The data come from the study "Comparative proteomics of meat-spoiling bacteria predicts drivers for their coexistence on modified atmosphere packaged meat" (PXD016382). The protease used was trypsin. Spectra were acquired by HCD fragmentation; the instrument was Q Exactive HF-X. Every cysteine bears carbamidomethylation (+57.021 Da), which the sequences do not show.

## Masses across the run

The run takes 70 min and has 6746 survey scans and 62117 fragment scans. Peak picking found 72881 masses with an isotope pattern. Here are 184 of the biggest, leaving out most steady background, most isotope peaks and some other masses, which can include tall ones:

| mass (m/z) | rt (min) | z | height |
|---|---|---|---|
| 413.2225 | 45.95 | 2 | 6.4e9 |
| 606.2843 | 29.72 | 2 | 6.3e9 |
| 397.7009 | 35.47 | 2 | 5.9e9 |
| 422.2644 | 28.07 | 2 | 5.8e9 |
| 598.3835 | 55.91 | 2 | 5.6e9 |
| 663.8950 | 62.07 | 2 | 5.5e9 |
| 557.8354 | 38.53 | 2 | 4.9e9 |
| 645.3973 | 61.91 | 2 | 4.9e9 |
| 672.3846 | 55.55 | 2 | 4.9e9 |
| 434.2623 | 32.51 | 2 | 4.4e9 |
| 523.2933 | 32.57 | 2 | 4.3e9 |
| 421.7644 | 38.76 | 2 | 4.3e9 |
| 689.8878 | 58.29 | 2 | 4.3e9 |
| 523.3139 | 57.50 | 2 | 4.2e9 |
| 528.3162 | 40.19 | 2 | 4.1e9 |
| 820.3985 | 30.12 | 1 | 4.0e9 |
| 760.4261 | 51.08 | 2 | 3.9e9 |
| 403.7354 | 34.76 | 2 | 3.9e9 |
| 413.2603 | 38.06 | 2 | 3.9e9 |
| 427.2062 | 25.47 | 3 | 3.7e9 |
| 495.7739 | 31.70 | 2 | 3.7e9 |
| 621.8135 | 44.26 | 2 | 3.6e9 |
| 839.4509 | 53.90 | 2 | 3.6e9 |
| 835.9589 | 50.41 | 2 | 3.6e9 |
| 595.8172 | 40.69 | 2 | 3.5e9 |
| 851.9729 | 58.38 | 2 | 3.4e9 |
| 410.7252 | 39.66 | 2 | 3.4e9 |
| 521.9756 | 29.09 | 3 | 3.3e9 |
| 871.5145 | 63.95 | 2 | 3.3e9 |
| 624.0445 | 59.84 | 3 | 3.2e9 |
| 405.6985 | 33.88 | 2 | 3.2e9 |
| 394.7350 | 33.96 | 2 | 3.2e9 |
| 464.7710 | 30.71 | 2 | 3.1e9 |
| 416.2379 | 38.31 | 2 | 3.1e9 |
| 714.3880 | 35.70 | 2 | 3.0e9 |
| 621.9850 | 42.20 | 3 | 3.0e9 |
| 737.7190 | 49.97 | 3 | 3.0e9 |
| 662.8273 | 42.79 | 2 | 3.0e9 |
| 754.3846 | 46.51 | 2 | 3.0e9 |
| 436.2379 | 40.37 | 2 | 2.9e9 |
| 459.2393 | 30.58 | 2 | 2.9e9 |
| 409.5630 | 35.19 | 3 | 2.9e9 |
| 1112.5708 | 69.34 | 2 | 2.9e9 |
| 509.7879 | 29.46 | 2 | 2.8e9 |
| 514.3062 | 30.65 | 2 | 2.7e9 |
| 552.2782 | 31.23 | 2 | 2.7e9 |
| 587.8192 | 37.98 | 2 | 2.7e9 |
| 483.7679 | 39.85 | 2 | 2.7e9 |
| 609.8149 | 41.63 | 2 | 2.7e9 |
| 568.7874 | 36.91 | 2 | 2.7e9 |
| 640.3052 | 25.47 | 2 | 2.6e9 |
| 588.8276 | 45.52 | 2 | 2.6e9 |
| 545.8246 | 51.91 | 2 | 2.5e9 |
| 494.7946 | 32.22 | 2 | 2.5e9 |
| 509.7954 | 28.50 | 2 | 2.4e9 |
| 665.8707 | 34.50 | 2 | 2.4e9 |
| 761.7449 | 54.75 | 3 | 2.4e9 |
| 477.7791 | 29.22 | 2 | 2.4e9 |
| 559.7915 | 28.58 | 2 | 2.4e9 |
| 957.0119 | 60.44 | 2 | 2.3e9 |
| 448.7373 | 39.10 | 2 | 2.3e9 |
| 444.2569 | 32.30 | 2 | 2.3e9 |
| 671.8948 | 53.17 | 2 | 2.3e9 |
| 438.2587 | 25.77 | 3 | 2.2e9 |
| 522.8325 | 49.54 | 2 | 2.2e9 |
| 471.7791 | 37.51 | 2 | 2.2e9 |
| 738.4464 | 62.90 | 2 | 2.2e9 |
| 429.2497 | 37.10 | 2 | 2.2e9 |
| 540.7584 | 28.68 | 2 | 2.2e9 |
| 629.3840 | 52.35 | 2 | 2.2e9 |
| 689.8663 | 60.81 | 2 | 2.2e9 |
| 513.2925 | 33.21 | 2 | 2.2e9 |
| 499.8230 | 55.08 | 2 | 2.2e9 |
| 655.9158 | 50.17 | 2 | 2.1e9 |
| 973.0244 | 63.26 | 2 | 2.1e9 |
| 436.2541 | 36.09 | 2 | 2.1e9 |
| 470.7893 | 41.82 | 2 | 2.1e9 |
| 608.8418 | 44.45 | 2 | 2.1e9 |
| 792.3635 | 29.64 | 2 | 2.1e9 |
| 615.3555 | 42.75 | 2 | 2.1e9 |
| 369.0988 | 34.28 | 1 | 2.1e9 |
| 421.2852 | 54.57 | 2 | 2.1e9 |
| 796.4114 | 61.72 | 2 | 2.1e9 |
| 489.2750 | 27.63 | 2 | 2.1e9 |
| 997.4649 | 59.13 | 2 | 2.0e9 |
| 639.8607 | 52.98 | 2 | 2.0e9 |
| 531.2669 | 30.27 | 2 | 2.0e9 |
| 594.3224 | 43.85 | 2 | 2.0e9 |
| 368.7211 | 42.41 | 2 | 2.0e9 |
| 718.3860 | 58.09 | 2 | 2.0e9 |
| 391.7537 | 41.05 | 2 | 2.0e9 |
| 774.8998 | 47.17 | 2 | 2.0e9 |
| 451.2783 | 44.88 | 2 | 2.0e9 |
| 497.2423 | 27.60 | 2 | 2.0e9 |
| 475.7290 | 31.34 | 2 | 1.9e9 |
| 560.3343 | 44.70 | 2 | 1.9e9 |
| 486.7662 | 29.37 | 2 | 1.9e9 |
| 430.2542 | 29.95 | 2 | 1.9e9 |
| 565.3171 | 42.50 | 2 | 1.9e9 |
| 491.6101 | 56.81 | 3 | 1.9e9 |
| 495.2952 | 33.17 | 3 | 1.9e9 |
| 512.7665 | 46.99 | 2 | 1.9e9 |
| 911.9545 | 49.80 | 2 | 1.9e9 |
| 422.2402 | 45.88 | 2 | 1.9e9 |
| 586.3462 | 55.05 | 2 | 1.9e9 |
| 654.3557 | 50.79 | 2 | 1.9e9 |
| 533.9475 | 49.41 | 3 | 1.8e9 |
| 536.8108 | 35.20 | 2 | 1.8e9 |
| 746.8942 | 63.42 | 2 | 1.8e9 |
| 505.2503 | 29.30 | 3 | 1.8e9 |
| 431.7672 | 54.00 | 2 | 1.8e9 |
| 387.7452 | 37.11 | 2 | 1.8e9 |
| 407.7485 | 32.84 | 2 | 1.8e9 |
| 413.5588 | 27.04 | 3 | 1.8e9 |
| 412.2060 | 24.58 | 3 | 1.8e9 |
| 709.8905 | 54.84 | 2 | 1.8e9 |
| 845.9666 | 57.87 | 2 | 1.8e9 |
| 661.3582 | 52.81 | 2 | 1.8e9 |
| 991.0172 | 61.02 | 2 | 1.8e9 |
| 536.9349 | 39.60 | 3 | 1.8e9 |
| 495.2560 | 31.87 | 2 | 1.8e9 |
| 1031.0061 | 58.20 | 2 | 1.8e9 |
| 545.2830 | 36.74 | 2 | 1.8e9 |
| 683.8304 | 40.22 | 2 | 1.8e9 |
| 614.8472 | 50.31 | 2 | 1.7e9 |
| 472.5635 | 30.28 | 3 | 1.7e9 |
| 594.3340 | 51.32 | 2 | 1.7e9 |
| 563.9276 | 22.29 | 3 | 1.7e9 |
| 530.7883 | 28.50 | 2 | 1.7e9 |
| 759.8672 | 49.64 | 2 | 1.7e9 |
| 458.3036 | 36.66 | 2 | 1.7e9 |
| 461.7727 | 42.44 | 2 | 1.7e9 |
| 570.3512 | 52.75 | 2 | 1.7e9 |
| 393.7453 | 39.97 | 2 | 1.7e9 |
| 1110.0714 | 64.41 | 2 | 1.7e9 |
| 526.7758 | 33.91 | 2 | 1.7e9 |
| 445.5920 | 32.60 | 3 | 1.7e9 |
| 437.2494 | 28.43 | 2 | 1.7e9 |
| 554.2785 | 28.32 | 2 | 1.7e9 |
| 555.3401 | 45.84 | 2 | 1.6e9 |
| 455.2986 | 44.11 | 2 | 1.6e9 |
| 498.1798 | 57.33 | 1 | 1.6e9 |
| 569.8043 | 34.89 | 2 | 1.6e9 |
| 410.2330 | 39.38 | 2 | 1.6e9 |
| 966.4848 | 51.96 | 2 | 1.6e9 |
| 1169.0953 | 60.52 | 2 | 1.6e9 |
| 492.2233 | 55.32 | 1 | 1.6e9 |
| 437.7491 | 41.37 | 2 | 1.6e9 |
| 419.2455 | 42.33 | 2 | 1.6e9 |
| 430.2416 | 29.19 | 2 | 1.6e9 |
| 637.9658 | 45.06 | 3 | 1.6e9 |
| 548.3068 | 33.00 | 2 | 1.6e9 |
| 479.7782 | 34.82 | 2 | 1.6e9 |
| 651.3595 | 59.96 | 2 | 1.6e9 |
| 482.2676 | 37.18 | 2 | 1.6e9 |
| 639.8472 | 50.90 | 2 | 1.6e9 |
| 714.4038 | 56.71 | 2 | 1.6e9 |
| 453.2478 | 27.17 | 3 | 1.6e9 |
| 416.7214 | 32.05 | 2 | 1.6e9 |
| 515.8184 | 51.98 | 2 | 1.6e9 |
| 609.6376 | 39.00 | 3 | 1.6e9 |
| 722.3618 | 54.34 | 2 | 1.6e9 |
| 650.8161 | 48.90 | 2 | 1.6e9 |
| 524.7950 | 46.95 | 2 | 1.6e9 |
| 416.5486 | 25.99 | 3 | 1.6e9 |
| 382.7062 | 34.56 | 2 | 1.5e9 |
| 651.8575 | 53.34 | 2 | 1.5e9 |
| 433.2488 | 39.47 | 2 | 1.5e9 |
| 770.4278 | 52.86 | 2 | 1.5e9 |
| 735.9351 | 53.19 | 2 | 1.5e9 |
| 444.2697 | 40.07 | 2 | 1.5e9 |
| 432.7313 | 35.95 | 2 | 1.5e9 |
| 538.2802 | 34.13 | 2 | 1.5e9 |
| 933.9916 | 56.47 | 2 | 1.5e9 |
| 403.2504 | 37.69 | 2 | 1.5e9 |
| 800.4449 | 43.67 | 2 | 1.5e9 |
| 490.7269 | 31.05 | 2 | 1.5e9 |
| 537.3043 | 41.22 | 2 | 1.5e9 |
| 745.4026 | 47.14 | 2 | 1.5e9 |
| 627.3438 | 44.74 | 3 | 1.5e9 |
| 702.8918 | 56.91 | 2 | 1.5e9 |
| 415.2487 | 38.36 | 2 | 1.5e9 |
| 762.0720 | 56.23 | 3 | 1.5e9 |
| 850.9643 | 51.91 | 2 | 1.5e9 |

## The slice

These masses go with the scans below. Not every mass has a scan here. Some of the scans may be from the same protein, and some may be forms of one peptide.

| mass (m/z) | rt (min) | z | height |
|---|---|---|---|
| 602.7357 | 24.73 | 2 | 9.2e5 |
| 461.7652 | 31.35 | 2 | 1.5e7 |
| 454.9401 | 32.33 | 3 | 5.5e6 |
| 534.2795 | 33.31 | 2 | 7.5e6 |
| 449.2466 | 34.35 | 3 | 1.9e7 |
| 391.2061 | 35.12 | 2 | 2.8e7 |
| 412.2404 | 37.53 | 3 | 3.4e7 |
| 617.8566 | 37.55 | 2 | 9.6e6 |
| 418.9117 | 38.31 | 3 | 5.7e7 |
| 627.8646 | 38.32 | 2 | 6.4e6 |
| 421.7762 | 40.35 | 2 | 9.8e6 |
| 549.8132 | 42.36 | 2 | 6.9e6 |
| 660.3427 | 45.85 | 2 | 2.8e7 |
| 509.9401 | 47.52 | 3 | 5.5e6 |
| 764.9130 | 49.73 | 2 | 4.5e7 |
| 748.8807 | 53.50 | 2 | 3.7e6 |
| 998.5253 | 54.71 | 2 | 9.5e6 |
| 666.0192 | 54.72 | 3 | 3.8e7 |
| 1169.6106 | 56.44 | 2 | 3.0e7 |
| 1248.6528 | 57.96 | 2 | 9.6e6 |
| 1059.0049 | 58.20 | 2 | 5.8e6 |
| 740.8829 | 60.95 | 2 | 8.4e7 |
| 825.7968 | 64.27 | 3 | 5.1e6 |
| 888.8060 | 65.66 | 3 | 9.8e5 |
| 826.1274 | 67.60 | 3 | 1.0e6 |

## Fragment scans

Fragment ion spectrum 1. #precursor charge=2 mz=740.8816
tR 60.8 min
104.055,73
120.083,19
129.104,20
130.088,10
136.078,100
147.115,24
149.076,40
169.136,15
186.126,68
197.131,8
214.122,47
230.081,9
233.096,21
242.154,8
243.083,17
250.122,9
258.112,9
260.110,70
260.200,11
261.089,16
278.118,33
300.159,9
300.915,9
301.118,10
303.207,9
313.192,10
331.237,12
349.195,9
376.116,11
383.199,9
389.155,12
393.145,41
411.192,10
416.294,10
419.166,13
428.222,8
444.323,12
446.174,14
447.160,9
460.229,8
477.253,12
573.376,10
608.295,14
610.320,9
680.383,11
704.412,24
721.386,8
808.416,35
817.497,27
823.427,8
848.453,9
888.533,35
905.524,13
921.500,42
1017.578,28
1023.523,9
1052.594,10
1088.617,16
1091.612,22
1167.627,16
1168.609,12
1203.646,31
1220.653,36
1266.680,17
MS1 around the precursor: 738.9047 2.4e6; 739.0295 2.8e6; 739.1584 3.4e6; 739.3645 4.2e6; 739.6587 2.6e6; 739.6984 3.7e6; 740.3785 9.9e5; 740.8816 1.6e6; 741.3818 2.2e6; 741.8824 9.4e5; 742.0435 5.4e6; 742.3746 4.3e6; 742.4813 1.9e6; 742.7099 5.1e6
Ranked matches:
* YNDAEALMELALK, 99%
From: N5-carboxyaminoimidazole ribonucleotide synthase (purK, A0A7Z8G6Q4)
Peak labels:
104.055 immonium M
129.104 y_1-H2O
130.088 y_1-NH3
136.078 immonium Y
147.115 y_1
230.081 internal ND
250.122 a_2
260.200 y_2
261.089 b_2-NH3
278.118 b_2
301.118 internal NDA
331.237 y_3
376.116 b_3-NH3
393.145 b_3
444.323 y_4
446.174 b_4-H2O
447.160 b_4-NH3
704.412 y_6
817.497 y_7
888.533 y_8
1017.578 y_9
1088.617 y_10
1203.646 y_11

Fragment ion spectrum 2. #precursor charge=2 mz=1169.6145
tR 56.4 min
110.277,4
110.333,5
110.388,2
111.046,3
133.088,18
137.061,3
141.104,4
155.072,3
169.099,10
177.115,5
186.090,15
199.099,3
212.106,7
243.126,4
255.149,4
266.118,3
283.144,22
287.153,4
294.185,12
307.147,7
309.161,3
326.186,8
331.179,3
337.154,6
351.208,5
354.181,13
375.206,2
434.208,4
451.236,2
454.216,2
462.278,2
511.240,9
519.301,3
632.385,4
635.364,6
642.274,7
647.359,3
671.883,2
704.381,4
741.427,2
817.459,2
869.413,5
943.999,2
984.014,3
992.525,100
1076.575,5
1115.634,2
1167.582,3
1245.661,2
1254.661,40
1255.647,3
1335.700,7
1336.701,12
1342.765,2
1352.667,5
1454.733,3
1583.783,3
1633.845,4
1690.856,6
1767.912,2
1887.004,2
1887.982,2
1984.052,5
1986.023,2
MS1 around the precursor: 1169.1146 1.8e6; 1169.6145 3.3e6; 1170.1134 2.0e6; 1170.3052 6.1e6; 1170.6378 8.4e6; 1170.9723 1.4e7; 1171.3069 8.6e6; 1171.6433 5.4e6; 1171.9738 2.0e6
Ranked matches: unidentified

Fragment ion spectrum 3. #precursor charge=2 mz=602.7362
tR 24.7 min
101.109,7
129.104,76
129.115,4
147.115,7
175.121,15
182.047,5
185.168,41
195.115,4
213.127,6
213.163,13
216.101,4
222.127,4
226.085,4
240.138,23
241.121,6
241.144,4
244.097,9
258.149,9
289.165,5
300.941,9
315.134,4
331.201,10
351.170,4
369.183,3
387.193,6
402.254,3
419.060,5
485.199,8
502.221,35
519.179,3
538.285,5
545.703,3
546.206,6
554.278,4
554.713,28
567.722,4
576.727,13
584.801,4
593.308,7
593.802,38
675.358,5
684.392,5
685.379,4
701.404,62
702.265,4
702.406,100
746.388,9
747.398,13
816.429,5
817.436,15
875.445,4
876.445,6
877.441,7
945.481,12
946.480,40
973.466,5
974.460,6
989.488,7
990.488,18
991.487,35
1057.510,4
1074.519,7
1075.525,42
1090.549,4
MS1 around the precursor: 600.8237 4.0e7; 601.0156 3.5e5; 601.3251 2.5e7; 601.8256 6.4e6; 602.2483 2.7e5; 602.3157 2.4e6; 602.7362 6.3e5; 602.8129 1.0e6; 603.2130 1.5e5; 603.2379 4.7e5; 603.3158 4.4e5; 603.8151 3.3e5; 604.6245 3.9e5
Ranked matches: no confident match

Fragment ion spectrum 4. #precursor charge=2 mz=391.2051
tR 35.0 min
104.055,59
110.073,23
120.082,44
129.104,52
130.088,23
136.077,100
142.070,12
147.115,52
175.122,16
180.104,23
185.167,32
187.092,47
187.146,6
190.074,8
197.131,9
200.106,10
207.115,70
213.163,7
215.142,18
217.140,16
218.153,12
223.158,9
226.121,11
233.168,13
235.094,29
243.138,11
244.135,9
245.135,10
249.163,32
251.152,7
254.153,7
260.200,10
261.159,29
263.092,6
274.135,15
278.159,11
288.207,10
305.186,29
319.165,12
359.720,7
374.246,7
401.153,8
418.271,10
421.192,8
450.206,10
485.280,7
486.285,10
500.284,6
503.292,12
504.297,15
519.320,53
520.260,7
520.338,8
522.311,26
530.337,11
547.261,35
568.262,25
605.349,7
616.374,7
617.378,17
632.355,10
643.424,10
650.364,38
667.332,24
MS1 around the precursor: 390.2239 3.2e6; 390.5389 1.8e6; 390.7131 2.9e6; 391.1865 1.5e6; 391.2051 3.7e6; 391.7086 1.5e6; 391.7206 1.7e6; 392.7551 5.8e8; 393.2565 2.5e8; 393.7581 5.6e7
Ranked matches:
* MMTLSAK, 99%
From: N5-carboxyaminoimidazole ribonucleotide synthase (purK, A0A7Z8G6Q4)
Peak labels:
104.055 immonium M
129.104 y_1-H2O
130.088 y_1-NH3
147.115 y_1
218.153 y_2
235.094 a_2
263.092 b_2
305.186 y_3
418.271 y_4
519.320 y_5
632.355 y_6-H2O
650.364 y_6

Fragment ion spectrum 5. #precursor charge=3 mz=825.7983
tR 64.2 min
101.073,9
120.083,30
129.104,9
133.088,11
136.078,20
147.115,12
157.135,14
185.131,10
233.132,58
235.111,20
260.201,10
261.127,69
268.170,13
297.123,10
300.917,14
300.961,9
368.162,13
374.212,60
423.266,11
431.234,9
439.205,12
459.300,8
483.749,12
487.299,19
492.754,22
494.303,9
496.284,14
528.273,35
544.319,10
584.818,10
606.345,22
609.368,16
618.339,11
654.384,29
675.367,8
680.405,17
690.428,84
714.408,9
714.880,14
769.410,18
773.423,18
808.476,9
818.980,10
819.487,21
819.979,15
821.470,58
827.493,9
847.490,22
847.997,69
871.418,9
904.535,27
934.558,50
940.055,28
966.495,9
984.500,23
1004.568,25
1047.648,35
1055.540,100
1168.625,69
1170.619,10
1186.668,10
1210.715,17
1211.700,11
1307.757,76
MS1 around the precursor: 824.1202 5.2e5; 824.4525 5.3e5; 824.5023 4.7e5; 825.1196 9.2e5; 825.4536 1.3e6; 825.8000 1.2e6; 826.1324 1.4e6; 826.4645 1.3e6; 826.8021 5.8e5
Ranked matches:
* AINGHLYSQALPYLIMPVAYLK, 99%
From: Uncharacterized protein (CKN69_01960, A0A2R7ZZM8)
Peak labels:
101.073 immonium Q
129.104 y_1-H2O
136.078 immonium Y
147.115 y_1
157.135 a_2
185.131 b_2
233.132 internal PY-CO
235.111 internal AY
260.201 y_2
261.127 internal PY
268.170 internal PVA
374.212 internal LPY
423.266 y_3
431.234 internal PVAY
483.749 b_9-H2O++
487.299 internal LPYL
492.754 b_9++
494.303 y_4
528.273 b_10++
544.319 internal PVAYL
584.818 b_11++
606.345 b_6
618.339 internal PYLIM
654.384 y_11++
690.428 y_6
714.880 b_13++
769.410 b_7
821.470 y_7
934.558 y_8
966.495 b_9-H2O
984.500 b_9
1047.648 y_9
1055.540 b_10
1168.625 b_11
1210.715 y_10
1307.757 y_11

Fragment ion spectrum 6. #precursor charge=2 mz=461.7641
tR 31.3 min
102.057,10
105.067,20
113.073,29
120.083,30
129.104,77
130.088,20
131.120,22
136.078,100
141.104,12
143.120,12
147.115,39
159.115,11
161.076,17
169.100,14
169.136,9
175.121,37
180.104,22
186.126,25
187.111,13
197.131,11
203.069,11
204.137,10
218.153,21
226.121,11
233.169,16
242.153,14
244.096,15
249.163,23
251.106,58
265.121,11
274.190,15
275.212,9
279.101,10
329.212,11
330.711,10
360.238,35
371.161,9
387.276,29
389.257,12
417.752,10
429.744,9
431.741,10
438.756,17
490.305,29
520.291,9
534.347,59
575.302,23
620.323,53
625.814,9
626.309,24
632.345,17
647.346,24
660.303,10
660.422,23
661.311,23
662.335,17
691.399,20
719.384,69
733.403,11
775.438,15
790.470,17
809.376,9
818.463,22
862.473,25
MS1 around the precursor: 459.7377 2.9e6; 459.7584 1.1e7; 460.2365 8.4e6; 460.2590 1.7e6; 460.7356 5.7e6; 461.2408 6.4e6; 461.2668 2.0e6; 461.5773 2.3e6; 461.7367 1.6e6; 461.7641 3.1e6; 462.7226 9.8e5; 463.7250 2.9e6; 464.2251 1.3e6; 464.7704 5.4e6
Ranked matches: none found

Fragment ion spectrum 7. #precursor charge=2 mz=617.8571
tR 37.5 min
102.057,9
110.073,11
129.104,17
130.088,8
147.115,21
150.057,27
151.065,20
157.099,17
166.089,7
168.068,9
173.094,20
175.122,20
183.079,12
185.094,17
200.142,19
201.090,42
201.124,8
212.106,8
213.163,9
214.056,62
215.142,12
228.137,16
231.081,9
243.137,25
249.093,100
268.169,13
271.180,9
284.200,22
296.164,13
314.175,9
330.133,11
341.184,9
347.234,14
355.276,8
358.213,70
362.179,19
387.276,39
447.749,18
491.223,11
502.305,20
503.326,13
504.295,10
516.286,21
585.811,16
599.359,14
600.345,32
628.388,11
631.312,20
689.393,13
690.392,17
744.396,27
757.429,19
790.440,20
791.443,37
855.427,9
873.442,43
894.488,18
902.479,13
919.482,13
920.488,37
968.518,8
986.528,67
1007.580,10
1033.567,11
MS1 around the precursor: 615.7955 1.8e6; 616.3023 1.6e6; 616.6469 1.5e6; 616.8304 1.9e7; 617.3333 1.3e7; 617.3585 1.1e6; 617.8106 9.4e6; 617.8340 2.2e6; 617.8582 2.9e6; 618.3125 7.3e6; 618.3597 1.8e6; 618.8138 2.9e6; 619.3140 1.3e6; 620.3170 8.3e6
Ranked matches:
* NILHETIAPAR, 90%
From: N5-carboxyaminoimidazole ribonucleotide synthase (purK, A0A7Z8G6Q4)
Peak labels:
102.057 immonium E
110.073 immonium H
175.122 y_1
200.142 a_2
228.137 b_2
447.749 y_8++
504.295 y_9++
628.388 y_6
757.429 y_7
894.488 y_8
1007.580 y_9
Likely interfering peptide: TM(ox)IELDGTPNK (2+), giving y_1 147.115, b_2 249.093, y_3 358.213, b_3 362.179, b_4 491.223, y_5 516.286, y_6 631.312, y_7 744.396, y_8 873.442, y_9 986.528

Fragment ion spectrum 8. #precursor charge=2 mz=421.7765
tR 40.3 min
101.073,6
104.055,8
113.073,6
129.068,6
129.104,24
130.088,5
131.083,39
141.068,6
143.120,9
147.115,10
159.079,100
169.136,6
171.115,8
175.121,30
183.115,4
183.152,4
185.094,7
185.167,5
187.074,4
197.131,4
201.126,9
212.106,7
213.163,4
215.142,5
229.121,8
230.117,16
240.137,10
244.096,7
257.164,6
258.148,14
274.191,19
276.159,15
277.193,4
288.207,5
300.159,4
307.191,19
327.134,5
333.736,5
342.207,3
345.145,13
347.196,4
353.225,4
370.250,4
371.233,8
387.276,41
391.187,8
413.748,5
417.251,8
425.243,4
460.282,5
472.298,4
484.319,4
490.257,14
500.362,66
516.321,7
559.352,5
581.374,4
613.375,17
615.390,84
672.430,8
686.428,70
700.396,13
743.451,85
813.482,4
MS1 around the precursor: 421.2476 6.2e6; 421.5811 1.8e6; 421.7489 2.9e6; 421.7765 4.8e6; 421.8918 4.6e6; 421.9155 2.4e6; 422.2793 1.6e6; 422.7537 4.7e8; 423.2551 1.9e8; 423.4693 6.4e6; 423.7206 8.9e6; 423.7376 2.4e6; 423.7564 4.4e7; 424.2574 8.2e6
Ranked matches:
* VAIVIAEK, 90%
From: N5-carboxyaminoimidazole ribonucleotide synthase (purK, A0A7Z8G6Q4)
Peak labels:
129.104 y_1-H2O
130.088 y_1-NH3
143.120 a_2
147.115 y_1
171.115 b_2
258.148 y_2-H2O
276.159 y_2
347.196 y_3
460.282 y_4
559.352 y_5
Likely interfering peptide: TGADLLVR (2+), giving b_2 159.079, y_1 175.121, b_3 230.117, y_2 274.191, b_4 345.145, y_3 387.276, y_4 500.362, y_5 615.390, y_6 686.428, y_7 743.451

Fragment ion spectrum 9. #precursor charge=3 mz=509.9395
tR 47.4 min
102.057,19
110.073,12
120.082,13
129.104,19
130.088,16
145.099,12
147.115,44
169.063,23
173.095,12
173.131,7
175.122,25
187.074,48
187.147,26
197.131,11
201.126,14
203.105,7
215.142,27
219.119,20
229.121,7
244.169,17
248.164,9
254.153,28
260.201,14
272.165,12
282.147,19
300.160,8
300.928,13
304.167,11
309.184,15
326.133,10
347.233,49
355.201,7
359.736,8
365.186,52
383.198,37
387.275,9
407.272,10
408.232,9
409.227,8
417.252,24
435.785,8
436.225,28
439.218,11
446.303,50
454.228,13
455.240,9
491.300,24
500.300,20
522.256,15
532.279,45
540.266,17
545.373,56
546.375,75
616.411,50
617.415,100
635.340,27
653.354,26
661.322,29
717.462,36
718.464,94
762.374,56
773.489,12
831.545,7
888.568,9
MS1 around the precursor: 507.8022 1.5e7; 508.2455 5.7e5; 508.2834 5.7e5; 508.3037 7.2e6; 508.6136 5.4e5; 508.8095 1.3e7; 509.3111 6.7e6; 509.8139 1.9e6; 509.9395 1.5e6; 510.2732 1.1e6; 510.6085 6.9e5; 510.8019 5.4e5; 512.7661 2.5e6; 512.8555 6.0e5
Ranked matches:
* MGHITILTEDIER, 99%
From: N5-carboxyaminoimidazole ribonucleotide synthase (purK, A0A7Z8G6Q4)
Peak labels:
102.057 immonium E
110.073 immonium H
175.122 y_1
304.167 y_2
326.133 b_3
417.252 y_3
439.218 b_4
522.256 b_5-H2O
532.279 y_4
540.266 b_5
635.340 b_6-H2O
653.354 b_6
661.322 y_5
762.374 y_6
Likely interfering peptide: EGLTAVVSIK (2+), giving y_1 147.115, b_2 187.074, y_2 260.201, b_3 300.160, y_3 347.233, y_4 446.303, y_5 545.373, y_6 616.411, y_7 717.462

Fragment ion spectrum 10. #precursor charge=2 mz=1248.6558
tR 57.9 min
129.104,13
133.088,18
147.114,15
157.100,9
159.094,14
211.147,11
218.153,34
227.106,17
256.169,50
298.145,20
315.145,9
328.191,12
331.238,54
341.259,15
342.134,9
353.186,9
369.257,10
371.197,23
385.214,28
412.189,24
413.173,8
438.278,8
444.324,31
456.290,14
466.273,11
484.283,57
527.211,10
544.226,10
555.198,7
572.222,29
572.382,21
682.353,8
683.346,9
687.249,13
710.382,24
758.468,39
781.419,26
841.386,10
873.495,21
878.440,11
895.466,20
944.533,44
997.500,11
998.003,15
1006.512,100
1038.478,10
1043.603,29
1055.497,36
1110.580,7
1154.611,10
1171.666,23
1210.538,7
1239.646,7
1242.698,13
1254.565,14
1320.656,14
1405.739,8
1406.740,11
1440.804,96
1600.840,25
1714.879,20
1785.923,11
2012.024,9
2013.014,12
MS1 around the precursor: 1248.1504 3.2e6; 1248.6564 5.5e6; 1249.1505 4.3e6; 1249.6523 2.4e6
Ranked matches:
* VGVLDPEANCPTAQVADWQIIAK via the M+1 peak, 99%
From: N5-carboxyaminoimidazole ribonucleotide synthase (purK, A0A7Z8G6Q4)
Peak labels:
129.104 a_2
147.114 y_1
157.100 b_2
159.094 immonium W
218.153 y_2
227.106 internal PE
256.169 b_3
298.145 internal PEA
328.191 internal VLD
331.238 y_3
341.259 a_4
342.134 internal DPE
369.257 b_4
385.214 internal GVLD
412.189 internal PEAN
413.173 internal DPEA
444.324 y_4
456.290 a_5
466.273 b_5-H2O
484.283 b_5
572.222 internal PEANC
572.382 y_5
710.382 b_7
758.468 y_6
781.419 b_8
873.495 y_7
878.440 b_9-NH3
895.466 b_9
944.533 y_8
997.500 y_18-H2O++
998.003 y_18-NH3++
1006.512 y_18++
1038.478 b_10-NH3
1043.603 y_9
1055.497 b_10
1171.666 y_10
1239.646 precursor-NH3++
1242.698 y_11
1440.804 y_13
1600.840 y_14
1714.879 y_15
1785.923 y_16
2012.024 y_18
2013.014 y_18 isotope

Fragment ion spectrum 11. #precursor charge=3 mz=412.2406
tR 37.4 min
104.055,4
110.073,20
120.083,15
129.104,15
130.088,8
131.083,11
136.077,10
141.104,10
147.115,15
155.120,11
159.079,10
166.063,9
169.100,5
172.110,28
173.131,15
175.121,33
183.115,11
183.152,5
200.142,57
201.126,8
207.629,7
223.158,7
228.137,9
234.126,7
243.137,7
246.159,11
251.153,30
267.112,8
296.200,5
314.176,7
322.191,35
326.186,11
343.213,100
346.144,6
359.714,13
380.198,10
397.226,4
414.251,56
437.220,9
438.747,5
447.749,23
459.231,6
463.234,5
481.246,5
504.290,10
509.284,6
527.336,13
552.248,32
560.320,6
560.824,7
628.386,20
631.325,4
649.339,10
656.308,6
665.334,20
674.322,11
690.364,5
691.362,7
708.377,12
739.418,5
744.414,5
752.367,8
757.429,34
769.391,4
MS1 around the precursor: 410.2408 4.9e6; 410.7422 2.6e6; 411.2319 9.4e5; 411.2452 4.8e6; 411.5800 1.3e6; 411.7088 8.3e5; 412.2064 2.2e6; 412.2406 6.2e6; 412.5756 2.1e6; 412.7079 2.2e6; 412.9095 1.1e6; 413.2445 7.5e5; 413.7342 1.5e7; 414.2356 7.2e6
The same neutral mass as scan 7, at another charge and at about the same time. Recurring here: that scan's b_2, y_1, y_6, y_7, y_8++ and y_9++.
Ranked matches:
* NILHETIAPAR, 99%
From: N5-carboxyaminoimidazole ribonucleotide synthase (purK, A0A7Z8G6Q4)
Peak labels:
110.073 immonium H
141.104 internal AP-CO
169.100 internal AP
172.110 y_3++
175.121 y_1
200.142 a_2
207.629 y_4++
223.158 internal LH-CO
228.137 b_2
246.159 y_2
251.153 internal LH
267.112 internal HE
326.186 y_3-NH3
343.213 y_3
380.198 internal LHE
397.226 y_4-NH3
414.251 y_4
438.747 y_8-H2O++
447.749 y_8++
481.246 internal LHET
504.290 y_9++
527.336 y_5
628.386 y_6
690.364 b_6-H2O
708.377 b_6
739.418 y_7-H2O
757.429 y_7

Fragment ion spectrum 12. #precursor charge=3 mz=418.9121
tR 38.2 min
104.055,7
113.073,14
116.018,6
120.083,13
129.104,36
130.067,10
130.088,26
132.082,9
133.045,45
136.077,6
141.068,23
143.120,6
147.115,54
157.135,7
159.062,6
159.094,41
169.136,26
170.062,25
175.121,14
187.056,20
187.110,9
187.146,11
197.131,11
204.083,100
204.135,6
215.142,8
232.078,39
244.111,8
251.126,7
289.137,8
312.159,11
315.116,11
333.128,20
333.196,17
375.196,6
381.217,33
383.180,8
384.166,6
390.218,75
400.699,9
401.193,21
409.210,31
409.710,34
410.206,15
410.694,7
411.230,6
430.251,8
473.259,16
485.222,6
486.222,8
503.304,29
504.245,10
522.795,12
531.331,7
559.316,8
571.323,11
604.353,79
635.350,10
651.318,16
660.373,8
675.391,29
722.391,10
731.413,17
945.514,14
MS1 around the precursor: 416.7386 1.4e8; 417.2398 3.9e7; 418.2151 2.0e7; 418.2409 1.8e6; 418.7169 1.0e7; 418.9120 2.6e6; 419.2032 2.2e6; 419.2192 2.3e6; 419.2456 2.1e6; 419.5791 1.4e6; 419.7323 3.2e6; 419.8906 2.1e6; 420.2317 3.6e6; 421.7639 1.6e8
Ranked matches:
* IPVDVAEEVKR, 90%
From: N5-carboxyaminoimidazole ribonucleotide synthase (purK, A0A7Z8G6Q4)
Peak labels:
175.121 y_1
381.217 y_10+++
473.259 y_8++
522.795 y_9++
531.331 y_4
571.323 y_10++
660.373 y_5
731.413 y_6
945.514 y_8
Likely interfering peptide: CATLGWK (2+), giving y_1 147.115, b_2 232.078, b_3 333.128, y_2 333.196, y_3 390.218, y_4 503.304, y_5 604.353, y_6 675.391

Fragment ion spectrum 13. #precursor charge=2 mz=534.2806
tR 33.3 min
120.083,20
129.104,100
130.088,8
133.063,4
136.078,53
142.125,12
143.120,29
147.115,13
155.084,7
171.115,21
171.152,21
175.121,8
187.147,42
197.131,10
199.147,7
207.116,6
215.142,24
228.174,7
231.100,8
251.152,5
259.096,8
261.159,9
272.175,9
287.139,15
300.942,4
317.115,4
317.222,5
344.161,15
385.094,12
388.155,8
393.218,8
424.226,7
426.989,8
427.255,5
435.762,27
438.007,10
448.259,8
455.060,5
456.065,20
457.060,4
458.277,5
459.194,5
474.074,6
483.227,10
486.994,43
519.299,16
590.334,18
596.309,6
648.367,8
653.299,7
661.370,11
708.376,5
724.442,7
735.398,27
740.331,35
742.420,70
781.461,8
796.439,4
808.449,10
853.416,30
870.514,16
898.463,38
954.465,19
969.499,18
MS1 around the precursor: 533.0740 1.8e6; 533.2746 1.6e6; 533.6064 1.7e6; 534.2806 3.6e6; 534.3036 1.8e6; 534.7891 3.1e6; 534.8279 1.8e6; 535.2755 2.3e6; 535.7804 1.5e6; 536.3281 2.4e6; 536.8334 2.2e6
Ranked matches:
* ITISNDYNK, 99%
From: Uncharacterized protein (CKN69_01960, A0A2R7ZZM8)
Peak labels:
129.104 y_1-H2O
130.088 y_1-NH3
136.078 immonium Y
147.115 y_1
187.147 a_2
197.131 b_2-H2O
215.142 b_2
261.159 y_2
317.115 internal SND
424.226 y_3
653.299 y_5
740.331 y_6
853.416 y_7
954.465 y_8
Likely interfering peptide: EEFAAAATTR (2+), giving y_1 175.121, b_2 259.096, y_4 448.259, y_5 519.299, y_6 590.334, y_7 661.370

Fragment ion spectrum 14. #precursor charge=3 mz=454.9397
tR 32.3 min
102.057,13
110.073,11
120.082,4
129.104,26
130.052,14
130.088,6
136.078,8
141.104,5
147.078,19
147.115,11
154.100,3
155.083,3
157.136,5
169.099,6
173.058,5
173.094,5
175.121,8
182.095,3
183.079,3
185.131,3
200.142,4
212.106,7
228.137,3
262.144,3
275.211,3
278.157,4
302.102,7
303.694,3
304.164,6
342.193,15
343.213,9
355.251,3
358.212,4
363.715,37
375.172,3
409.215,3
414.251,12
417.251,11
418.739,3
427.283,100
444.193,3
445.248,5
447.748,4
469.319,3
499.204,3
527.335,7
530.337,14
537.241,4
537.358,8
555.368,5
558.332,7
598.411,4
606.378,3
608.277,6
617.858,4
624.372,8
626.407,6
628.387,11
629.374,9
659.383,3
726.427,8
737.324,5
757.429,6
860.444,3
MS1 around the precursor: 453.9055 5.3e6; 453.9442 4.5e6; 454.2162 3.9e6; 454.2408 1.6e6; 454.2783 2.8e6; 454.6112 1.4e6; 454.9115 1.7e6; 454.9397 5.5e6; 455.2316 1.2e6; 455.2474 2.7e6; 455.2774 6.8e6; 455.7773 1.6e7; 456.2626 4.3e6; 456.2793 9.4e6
Compared with scan 11, this peptide measures about 128.10 Da heavier. The peaks in common include scan 11's y_1, y_3, y_4, y_5, y_6, y_7 and y_8++.
Ranked matches:
* KNILHETIAPAR, 99%
From: N5-carboxyaminoimidazole ribonucleotide synthase (purK, A0A7Z8G6Q4)
Peak labels:
102.057 immonium E
110.073 immonium H
175.121 y_1
303.694 b_5++
343.213 y_3
414.251 y_4
418.739 b_7++
447.748 y_8++
469.319 b_4
527.335 y_5
606.378 b_5
617.858 y_11++
628.387 y_6
757.429 y_7

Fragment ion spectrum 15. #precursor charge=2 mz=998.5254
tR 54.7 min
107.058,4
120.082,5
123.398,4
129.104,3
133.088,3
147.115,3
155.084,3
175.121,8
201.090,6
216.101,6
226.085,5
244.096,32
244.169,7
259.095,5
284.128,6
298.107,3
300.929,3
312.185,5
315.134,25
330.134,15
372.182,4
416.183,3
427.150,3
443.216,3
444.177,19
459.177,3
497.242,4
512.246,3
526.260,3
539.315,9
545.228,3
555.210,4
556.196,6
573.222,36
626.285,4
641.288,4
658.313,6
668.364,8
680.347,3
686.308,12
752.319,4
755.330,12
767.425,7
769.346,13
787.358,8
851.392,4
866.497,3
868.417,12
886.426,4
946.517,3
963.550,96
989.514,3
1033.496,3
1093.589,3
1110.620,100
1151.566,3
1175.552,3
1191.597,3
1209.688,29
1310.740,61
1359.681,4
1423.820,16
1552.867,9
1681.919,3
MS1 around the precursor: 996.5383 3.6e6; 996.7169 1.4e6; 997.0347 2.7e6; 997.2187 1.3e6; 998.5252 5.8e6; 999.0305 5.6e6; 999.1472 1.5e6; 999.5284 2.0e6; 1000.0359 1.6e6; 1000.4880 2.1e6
Ranked matches:
* NEAEEITVFPVVENLHR, 99%
From: N5-carboxyaminoimidazole ribonucleotide synthase (purK, A0A7Z8G6Q4)
Peak labels:
120.082 immonium F
175.121 y_1
201.090 internal EA
216.101 a_2
226.085 b_2-H2O
244.096 b_2
259.095 internal EE
298.107 b_3-NH3
312.185 y_2
315.134 b_3
330.134 internal EAE
372.182 internal EEI
416.183 a_4
427.150 b_4-NH3
443.216 internal AEEI
444.177 b_4
459.177 internal EAEE
539.315 y_4
545.228 a_5
555.210 b_5-H2O
556.196 b_5-NH3
573.222 b_5
658.313 a_6
686.308 b_6
767.425 y_6
769.346 b_7-H2O
787.358 b_7
866.497 y_7
868.417 b_8-H2O
886.426 b_8
946.517 y_8-NH3
963.550 y_8
989.514 precursor-H2O++
1033.496 b_9
1093.589 y_9-NH3
1110.620 y_9
1209.688 y_10
1310.740 y_11
1423.820 y_12
1552.867 y_13
1681.919 y_14

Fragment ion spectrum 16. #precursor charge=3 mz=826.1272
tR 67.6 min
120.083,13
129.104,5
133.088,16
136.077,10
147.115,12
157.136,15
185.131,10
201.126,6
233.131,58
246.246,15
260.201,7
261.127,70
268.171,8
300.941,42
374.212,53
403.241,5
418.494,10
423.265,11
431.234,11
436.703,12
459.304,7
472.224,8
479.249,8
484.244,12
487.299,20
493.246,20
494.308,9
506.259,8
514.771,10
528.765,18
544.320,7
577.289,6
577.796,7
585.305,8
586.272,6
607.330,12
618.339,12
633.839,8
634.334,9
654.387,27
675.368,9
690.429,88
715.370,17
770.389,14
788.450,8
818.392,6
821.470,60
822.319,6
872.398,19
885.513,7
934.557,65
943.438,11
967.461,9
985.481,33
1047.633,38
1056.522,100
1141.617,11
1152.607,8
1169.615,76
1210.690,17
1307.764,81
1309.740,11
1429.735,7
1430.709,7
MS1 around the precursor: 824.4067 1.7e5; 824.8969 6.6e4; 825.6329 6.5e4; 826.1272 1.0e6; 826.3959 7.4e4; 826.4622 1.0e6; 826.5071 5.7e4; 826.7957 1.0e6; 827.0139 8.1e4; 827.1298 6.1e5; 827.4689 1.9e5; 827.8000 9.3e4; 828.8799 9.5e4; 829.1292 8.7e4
Relative to scan 5, the neutral mass is about 0.99 Da heavier. The peaks in common include that scan's y_4, y_6, y_7, y_8, y_9, y_10, y_11 and y_11++. Shifted by that mass, divided by the ion's charge: that scan's b_6 to 607.330, b_7 to 770.389, b_9 to 985.481, b_9++ to 493.246, b_10 to 1056.522.
Ranked matches:
* AIN(deam)GHLYSQALPYLIMPVAYLK, 90%
From: Uncharacterized protein (CKN69_01960, A0A2R7ZZM8)
Peak labels:
129.104 y_1-H2O
136.077 immonium Y
147.115 y_1
157.136 a_2
185.131 b_2
233.131 internal PY-CO
260.201 y_2
261.127 internal PY
268.171 internal PVA
374.212 internal LPY
423.265 y_3
431.234 internal PVAY
484.244 b_9-H2O++
487.299 internal LPYL
493.246 b_9++
494.308 y_4
528.765 b_10++
544.320 internal PVAYL
585.305 b_11++
607.330 b_6
618.339 internal PYLIM
633.839 b_12++
654.387 y_11++
690.429 y_6
715.370 b_13++
770.389 b_7
821.470 y_7
934.557 y_8
967.461 b_9-H2O
985.481 b_9
1047.633 y_9
1056.522 b_10
1141.617 a_11
1169.615 b_11
1210.690 y_10
1307.764 y_11
1429.735 b_13

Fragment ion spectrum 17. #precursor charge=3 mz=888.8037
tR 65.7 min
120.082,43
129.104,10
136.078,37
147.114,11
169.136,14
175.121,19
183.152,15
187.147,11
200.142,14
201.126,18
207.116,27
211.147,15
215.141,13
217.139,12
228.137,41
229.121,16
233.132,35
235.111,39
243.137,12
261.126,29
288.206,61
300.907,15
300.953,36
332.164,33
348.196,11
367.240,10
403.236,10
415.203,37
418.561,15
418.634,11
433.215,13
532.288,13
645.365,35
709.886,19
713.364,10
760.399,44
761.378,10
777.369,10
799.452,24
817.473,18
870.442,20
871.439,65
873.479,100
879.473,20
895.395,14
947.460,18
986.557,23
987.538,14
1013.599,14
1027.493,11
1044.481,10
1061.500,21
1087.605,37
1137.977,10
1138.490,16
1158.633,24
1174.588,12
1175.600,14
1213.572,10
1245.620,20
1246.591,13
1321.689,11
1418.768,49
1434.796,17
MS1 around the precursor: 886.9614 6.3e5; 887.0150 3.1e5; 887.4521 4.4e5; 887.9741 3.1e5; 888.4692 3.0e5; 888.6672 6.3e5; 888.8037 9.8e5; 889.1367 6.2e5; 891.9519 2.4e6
Ranked matches:
* AYLEENNINIAPYATIIDLEDIR via the M+1 peak, 99%
From: N5-carboxyaminoimidazole ribonucleotide synthase (purK, A0A7Z8G6Q4)
Peak labels:
136.078 immonium Y
175.121 y_1
187.147 internal TI-CO
200.142 internal NI-CO
201.126 internal ID-CO
207.116 a_2
215.141 internal TI
228.137 internal NI
229.121 internal ID
233.132 internal PY-CO
235.111 b_2
243.137 internal LE
261.126 internal PY
288.206 y_2
332.164 internal APY
348.196 b_3
403.236 y_3
433.215 internal PYAT
645.365 y_5
709.886 y_12++
760.399 y_6
873.479 y_7
947.460 b_8
986.557 y_8
1044.481 b_9-NH3
1061.500 b_9
1087.605 y_9
1174.588 b_10
1175.600 b_10 isotope
1245.620 b_11
1418.768 y_12

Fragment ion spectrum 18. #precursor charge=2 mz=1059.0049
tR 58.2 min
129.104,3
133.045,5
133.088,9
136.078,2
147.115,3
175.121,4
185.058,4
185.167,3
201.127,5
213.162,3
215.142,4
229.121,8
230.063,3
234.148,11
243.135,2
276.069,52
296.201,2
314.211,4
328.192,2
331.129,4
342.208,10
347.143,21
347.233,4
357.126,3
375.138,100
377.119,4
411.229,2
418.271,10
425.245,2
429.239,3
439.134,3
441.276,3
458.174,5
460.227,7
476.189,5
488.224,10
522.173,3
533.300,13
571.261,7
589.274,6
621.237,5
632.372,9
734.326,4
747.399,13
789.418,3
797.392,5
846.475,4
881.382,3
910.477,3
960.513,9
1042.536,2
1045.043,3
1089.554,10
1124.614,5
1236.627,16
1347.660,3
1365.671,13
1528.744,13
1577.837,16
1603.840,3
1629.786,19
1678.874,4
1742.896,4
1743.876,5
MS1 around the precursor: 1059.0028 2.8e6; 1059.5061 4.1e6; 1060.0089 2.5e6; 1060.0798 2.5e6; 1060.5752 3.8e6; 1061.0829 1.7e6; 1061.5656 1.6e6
Ranked matches:
* CDVITYEFENVDVDALSK, 99%
From: N5-carboxyaminoimidazole ribonucleotide synthase (purK, A0A7Z8G6Q4)
Peak labels:
129.104 y_1-H2O
133.045 a_1
136.078 immonium Y
147.115 y_1
185.167 internal VI-CO
201.127 internal LS
213.162 internal VI
215.142 internal IT
234.148 y_2
276.069 b_2
296.201 internal VIT-H2O
314.211 internal VIT
328.192 internal DVI
347.143 a_3
347.233 y_3
357.126 b_3-H2O
375.138 b_3
418.271 y_4
429.239 internal DVIT
460.227 a_4
488.224 b_4
533.300 y_5
571.261 b_5-H2O
589.274 b_5
632.372 y_6
734.326 b_6-H2O
747.399 y_7
846.475 y_8
881.382 b_7
960.513 y_9
1089.554 y_10
1236.627 y_11
1347.660 y_12-H2O
1365.671 y_12
1528.744 y_13
1629.786 y_14

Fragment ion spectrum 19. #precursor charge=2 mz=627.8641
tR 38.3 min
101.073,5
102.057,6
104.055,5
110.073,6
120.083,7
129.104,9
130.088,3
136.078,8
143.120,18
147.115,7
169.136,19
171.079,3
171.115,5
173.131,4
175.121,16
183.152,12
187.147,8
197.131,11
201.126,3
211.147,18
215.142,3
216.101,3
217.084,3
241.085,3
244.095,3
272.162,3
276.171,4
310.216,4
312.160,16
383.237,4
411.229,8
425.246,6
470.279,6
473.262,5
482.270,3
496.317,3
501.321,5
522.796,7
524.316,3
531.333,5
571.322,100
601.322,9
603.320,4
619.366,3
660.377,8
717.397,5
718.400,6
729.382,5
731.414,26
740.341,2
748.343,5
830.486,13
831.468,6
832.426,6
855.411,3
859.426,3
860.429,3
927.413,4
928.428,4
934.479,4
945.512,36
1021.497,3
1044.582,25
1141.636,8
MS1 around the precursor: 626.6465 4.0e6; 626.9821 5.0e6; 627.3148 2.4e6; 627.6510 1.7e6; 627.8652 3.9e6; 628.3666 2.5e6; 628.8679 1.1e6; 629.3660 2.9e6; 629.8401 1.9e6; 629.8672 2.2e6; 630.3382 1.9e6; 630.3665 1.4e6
The same neutral mass as scan 12, at another charge and at about the same time. The peaks in common include that scan's y_1, y_4, y_5, y_6, y_8, y_8++, y_9++ and y_10++.
Ranked matches:
* IPVDVAEEVKR, 99%
From: N5-carboxyaminoimidazole ribonucleotide synthase (purK, A0A7Z8G6Q4)
Peak labels:
102.057 immonium E
143.120 internal VA-CO
169.136 internal PV-CO
171.115 internal VA
175.121 y_1
183.152 a_2
197.131 internal PV
211.147 b_2
310.216 b_3
312.160 internal PVD
411.229 internal PVDV
425.246 b_4
473.262 y_8++
482.270 internal PVDVA
496.317 a_5
522.796 y_9++
524.316 b_5
531.333 y_4
571.322 y_10++
660.377 y_5
731.414 y_6
830.486 y_7
945.512 y_8
1044.582 y_9
1141.636 y_10
Likely interfering peptide: RLEAMQESTDSEVQVR (3+), giving b_4 470.279, y_4 501.321, b_5 601.322, y_6 717.397, b_6 729.382, y_7 832.426

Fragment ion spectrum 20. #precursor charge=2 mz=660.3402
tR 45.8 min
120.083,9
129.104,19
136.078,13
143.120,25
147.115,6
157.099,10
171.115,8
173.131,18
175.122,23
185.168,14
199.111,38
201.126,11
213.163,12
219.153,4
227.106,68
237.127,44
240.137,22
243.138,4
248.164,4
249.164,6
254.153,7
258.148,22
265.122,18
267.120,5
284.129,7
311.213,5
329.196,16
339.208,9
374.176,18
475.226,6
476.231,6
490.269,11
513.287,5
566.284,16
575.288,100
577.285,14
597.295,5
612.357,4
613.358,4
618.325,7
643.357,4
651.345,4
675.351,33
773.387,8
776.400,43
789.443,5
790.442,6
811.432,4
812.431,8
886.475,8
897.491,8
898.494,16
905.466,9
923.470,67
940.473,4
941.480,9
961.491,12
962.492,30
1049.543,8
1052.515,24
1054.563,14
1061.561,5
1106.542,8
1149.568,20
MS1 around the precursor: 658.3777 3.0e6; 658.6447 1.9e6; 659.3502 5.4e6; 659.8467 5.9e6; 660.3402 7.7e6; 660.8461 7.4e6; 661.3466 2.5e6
Ranked matches:
* GLPEFTGQSIDR, 99%
From: Uncharacterized protein (CKN69_01960, A0A2R7ZZM8)
Peak labels:
120.083 immonium F
143.120 a_2
171.115 b_2
175.122 y_1
374.176 internal PEF
475.226 internal PEFT
490.269 y_4
566.284 y_10-H2O++
575.288 y_10++
618.325 y_5
675.351 y_6
776.400 y_7
905.466 y_8-H2O
923.470 y_8
1052.515 y_9
1149.568 y_10
Likely interfering peptide: TYLETLGYETK (2+), giving y_1 147.115, y_2 248.164, b_2 265.122, y_5 597.295, y_7 811.432, y_8 940.473, b_8 941.480

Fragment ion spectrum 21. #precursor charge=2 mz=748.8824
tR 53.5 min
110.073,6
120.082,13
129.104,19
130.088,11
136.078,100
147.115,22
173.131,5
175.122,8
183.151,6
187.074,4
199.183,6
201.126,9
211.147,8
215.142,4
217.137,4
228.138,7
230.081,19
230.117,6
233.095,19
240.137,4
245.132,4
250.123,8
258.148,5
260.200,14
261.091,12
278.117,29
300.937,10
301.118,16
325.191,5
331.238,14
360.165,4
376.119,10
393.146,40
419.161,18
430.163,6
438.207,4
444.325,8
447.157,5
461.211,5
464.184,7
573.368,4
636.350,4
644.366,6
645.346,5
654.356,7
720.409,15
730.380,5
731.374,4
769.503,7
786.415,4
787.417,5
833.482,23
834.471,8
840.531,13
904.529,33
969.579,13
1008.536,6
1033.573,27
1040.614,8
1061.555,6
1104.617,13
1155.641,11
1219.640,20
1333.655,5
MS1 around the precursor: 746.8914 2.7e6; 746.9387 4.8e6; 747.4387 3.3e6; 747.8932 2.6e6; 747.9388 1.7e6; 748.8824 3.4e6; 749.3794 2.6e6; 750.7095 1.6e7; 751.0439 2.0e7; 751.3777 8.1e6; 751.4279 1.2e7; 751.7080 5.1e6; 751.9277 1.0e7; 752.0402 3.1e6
Against scan 1, this peptide measures about 16.00 Da heavier. The peaks in common include that scan's b_2, b_3, y_1, y_2, y_3 and y_4. Shifted by that mass: scan 1's y_6 to 720.409, y_8 to 904.529, y_9 to 1033.573, y_10 to 1104.617, y_11 to 1219.640.
Ranked matches:
* YNDAEALM(ox)ELALK, 99%
From: N5-carboxyaminoimidazole ribonucleotide synthase (purK, A0A7Z8G6Q4)
Peak labels:
129.104 y_1-H2O
130.088 y_1-NH3
136.078 immonium Y
147.115 y_1
187.074 internal DA
230.081 internal ND
250.123 a_2
260.200 y_2
261.091 b_2-NH3
278.117 b_2
301.118 internal NDA
331.238 y_3
376.119 b_3-NH3
393.146 b_3
430.163 internal NDAE
444.325 y_4
447.157 b_4-NH3
461.211 internal EALM(ox)
464.184 b_4
573.368 y_5
720.409 y_6
840.531 y_8-CH4SO
904.529 y_8
969.579 y_9-CH4SO
1033.573 y_9
1040.614 y_10-CH4SO
1104.617 y_10
1155.641 y_11-CH4SO
1219.640 y_11

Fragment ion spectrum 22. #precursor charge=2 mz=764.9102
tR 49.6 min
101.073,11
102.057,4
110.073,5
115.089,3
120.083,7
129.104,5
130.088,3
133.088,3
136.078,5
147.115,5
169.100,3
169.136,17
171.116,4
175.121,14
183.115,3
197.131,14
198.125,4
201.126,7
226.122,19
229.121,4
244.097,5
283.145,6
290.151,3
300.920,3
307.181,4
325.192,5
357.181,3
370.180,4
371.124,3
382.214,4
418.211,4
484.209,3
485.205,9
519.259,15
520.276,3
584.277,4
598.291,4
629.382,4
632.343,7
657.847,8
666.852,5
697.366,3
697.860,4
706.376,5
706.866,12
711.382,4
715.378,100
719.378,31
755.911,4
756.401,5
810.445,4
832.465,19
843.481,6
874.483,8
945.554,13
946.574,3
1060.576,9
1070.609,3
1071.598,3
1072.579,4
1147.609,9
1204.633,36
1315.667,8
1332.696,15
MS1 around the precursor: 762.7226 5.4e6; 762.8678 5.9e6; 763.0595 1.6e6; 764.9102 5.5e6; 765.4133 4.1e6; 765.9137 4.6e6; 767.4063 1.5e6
Ranked matches:
* VPQGSDLLSITQDR, 99%
From: N5-carboxyaminoimidazole ribonucleotide synthase (purK, A0A7Z8G6Q4)
Peak labels:
101.073 immonium Q
169.136 a_2
175.121 y_1
183.115 internal LS-H2O
197.131 b_2
198.125 internal PQ-CO
201.126 internal LS
226.122 internal PQ
229.121 internal DL
244.097 internal QD
283.145 internal PQG
290.151 y_2
307.181 b_3-H2O
325.192 b_3
370.180 internal PQGS
382.214 b_4
418.211 y_3
485.205 internal PQGSD
519.259 y_4
584.277 b_6
598.291 internal PQGSDL
632.343 y_5
657.847 y_12-H2O++
666.852 y_12++
697.366 b_7
706.376 y_13-H2O++
706.866 y_13-NH3++
715.378 y_13++
719.378 y_6
755.911 precursor-H2O++
756.401 precursor-NH3++
810.445 b_8
832.465 y_7
945.554 y_8
1060.576 y_9
1147.609 y_10
1204.633 y_11
1315.667 y_12-NH3
1332.696 y_12

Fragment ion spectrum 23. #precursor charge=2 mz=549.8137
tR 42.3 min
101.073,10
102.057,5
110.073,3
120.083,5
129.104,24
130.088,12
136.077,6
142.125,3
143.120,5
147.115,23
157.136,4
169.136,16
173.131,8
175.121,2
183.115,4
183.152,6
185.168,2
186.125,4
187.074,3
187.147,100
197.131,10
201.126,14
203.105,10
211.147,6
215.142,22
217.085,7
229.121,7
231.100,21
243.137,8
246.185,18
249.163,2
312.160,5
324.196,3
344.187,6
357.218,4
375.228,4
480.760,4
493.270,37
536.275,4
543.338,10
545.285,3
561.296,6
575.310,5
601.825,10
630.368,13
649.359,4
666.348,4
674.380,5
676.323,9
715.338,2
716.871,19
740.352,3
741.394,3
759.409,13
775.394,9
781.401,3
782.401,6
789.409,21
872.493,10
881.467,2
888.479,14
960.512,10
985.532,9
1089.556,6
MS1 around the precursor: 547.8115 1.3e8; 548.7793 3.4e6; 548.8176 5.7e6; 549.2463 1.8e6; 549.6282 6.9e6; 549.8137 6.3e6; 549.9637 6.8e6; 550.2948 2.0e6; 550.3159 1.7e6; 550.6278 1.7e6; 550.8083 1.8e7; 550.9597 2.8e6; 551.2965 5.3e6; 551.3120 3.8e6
Compared with scan 19, the neutral mass is about 156.10 Da lighter. Recurring here: that scan's b_2. Moved by the same mass: that scan's y_4 to 375.228 (y_3 here), y_6 to 575.310 (y_5 here), y_7 to 674.380 (y_6 here), y_8 to 789.409 (y_7 here), y_9 to 888.479 (y_8 here).
Ranked matches:
* IPVDVAEEVK, 99%
From: N5-carboxyaminoimidazole ribonucleotide synthase (purK, A0A7Z8G6Q4)
Peak labels:
102.057 immonium E
129.104 y_1-H2O
130.088 y_1-NH3
147.115 y_1
183.152 a_2
211.147 b_2
246.185 y_2
312.160 internal PVD
357.218 y_3-H2O
375.228 y_3
493.270 y_9++
575.310 y_5
674.380 y_6
789.409 y_7
888.479 y_8
985.532 y_9

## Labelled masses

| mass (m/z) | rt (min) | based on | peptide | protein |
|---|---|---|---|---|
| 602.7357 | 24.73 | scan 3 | unknown | - |
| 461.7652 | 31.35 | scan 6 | unknown | - |
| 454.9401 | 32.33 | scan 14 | KNILHETIAPAR | purK |
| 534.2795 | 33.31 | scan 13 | ITISNDYNK | Uncharacterized protein (A0A2R7ZZM8) |
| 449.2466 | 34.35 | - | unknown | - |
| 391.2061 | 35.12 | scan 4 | MMTLSAK | purK |
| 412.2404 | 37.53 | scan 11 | NILHETIAPAR | purK |
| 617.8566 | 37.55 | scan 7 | NILHETIAPAR | purK |
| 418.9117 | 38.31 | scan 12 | IPVDVAEEVKR | purK |
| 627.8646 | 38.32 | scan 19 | IPVDVAEEVKR | purK |
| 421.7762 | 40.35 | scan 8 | VAIVIAEK | purK |
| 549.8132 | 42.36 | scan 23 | IPVDVAEEVK | purK |
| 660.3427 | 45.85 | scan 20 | GLPEFTGQSIDR | Uncharacterized protein (A0A2R7ZZM8) |
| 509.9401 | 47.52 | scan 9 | MGHITILTEDIER | purK |
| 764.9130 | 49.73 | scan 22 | VPQGSDLLSITQDR | purK |
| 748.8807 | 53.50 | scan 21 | YNDAEALM(ox)ELALK | purK |
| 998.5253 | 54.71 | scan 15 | NEAEEITVFPVVENLHR | purK |
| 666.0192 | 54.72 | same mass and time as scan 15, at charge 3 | NEAEEITVFPVVENLHR | purK |
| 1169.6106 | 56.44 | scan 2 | unknown | - |
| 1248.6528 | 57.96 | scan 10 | VGVLDPEANCPTAQVADWQIIAK via the M+1 peak | purK |
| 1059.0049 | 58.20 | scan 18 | CDVITYEFENVDVDALSK | purK |
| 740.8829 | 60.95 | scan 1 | YNDAEALMELALK | purK |
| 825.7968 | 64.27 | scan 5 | AINGHLYSQALPYLIMPVAYLK | Uncharacterized protein (A0A2R7ZZM8) |
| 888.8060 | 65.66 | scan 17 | AYLEENNINIAPYATIIDLEDIR via the M+1 peak | purK |
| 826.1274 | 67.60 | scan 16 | AIN(deam)GHLYSQALPYLIMPVAYLK | Uncharacterized protein (A0A2R7ZZM8) |

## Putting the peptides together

- Scans 1, 4, 7, 8, 9, 10, 11, 12, 14, 15, 17, 18, 19, 21, 22 and 23: 13 peptides of N5-carboxyaminoimidazole ribonucleotide synthase (purK, A0A7Z8G6Q4). These scans cover residues 22-28, 34-87, 94-107, 112-134, 198-245 and 349-361 of its 373 residues.
- Scans 5, 13, 16 and 20: 3 peptides of Uncharacterized protein (CKN69_01960, A0A2R7ZZM8). These scans cover residues 129-137 and 351-384 of its 480 residues.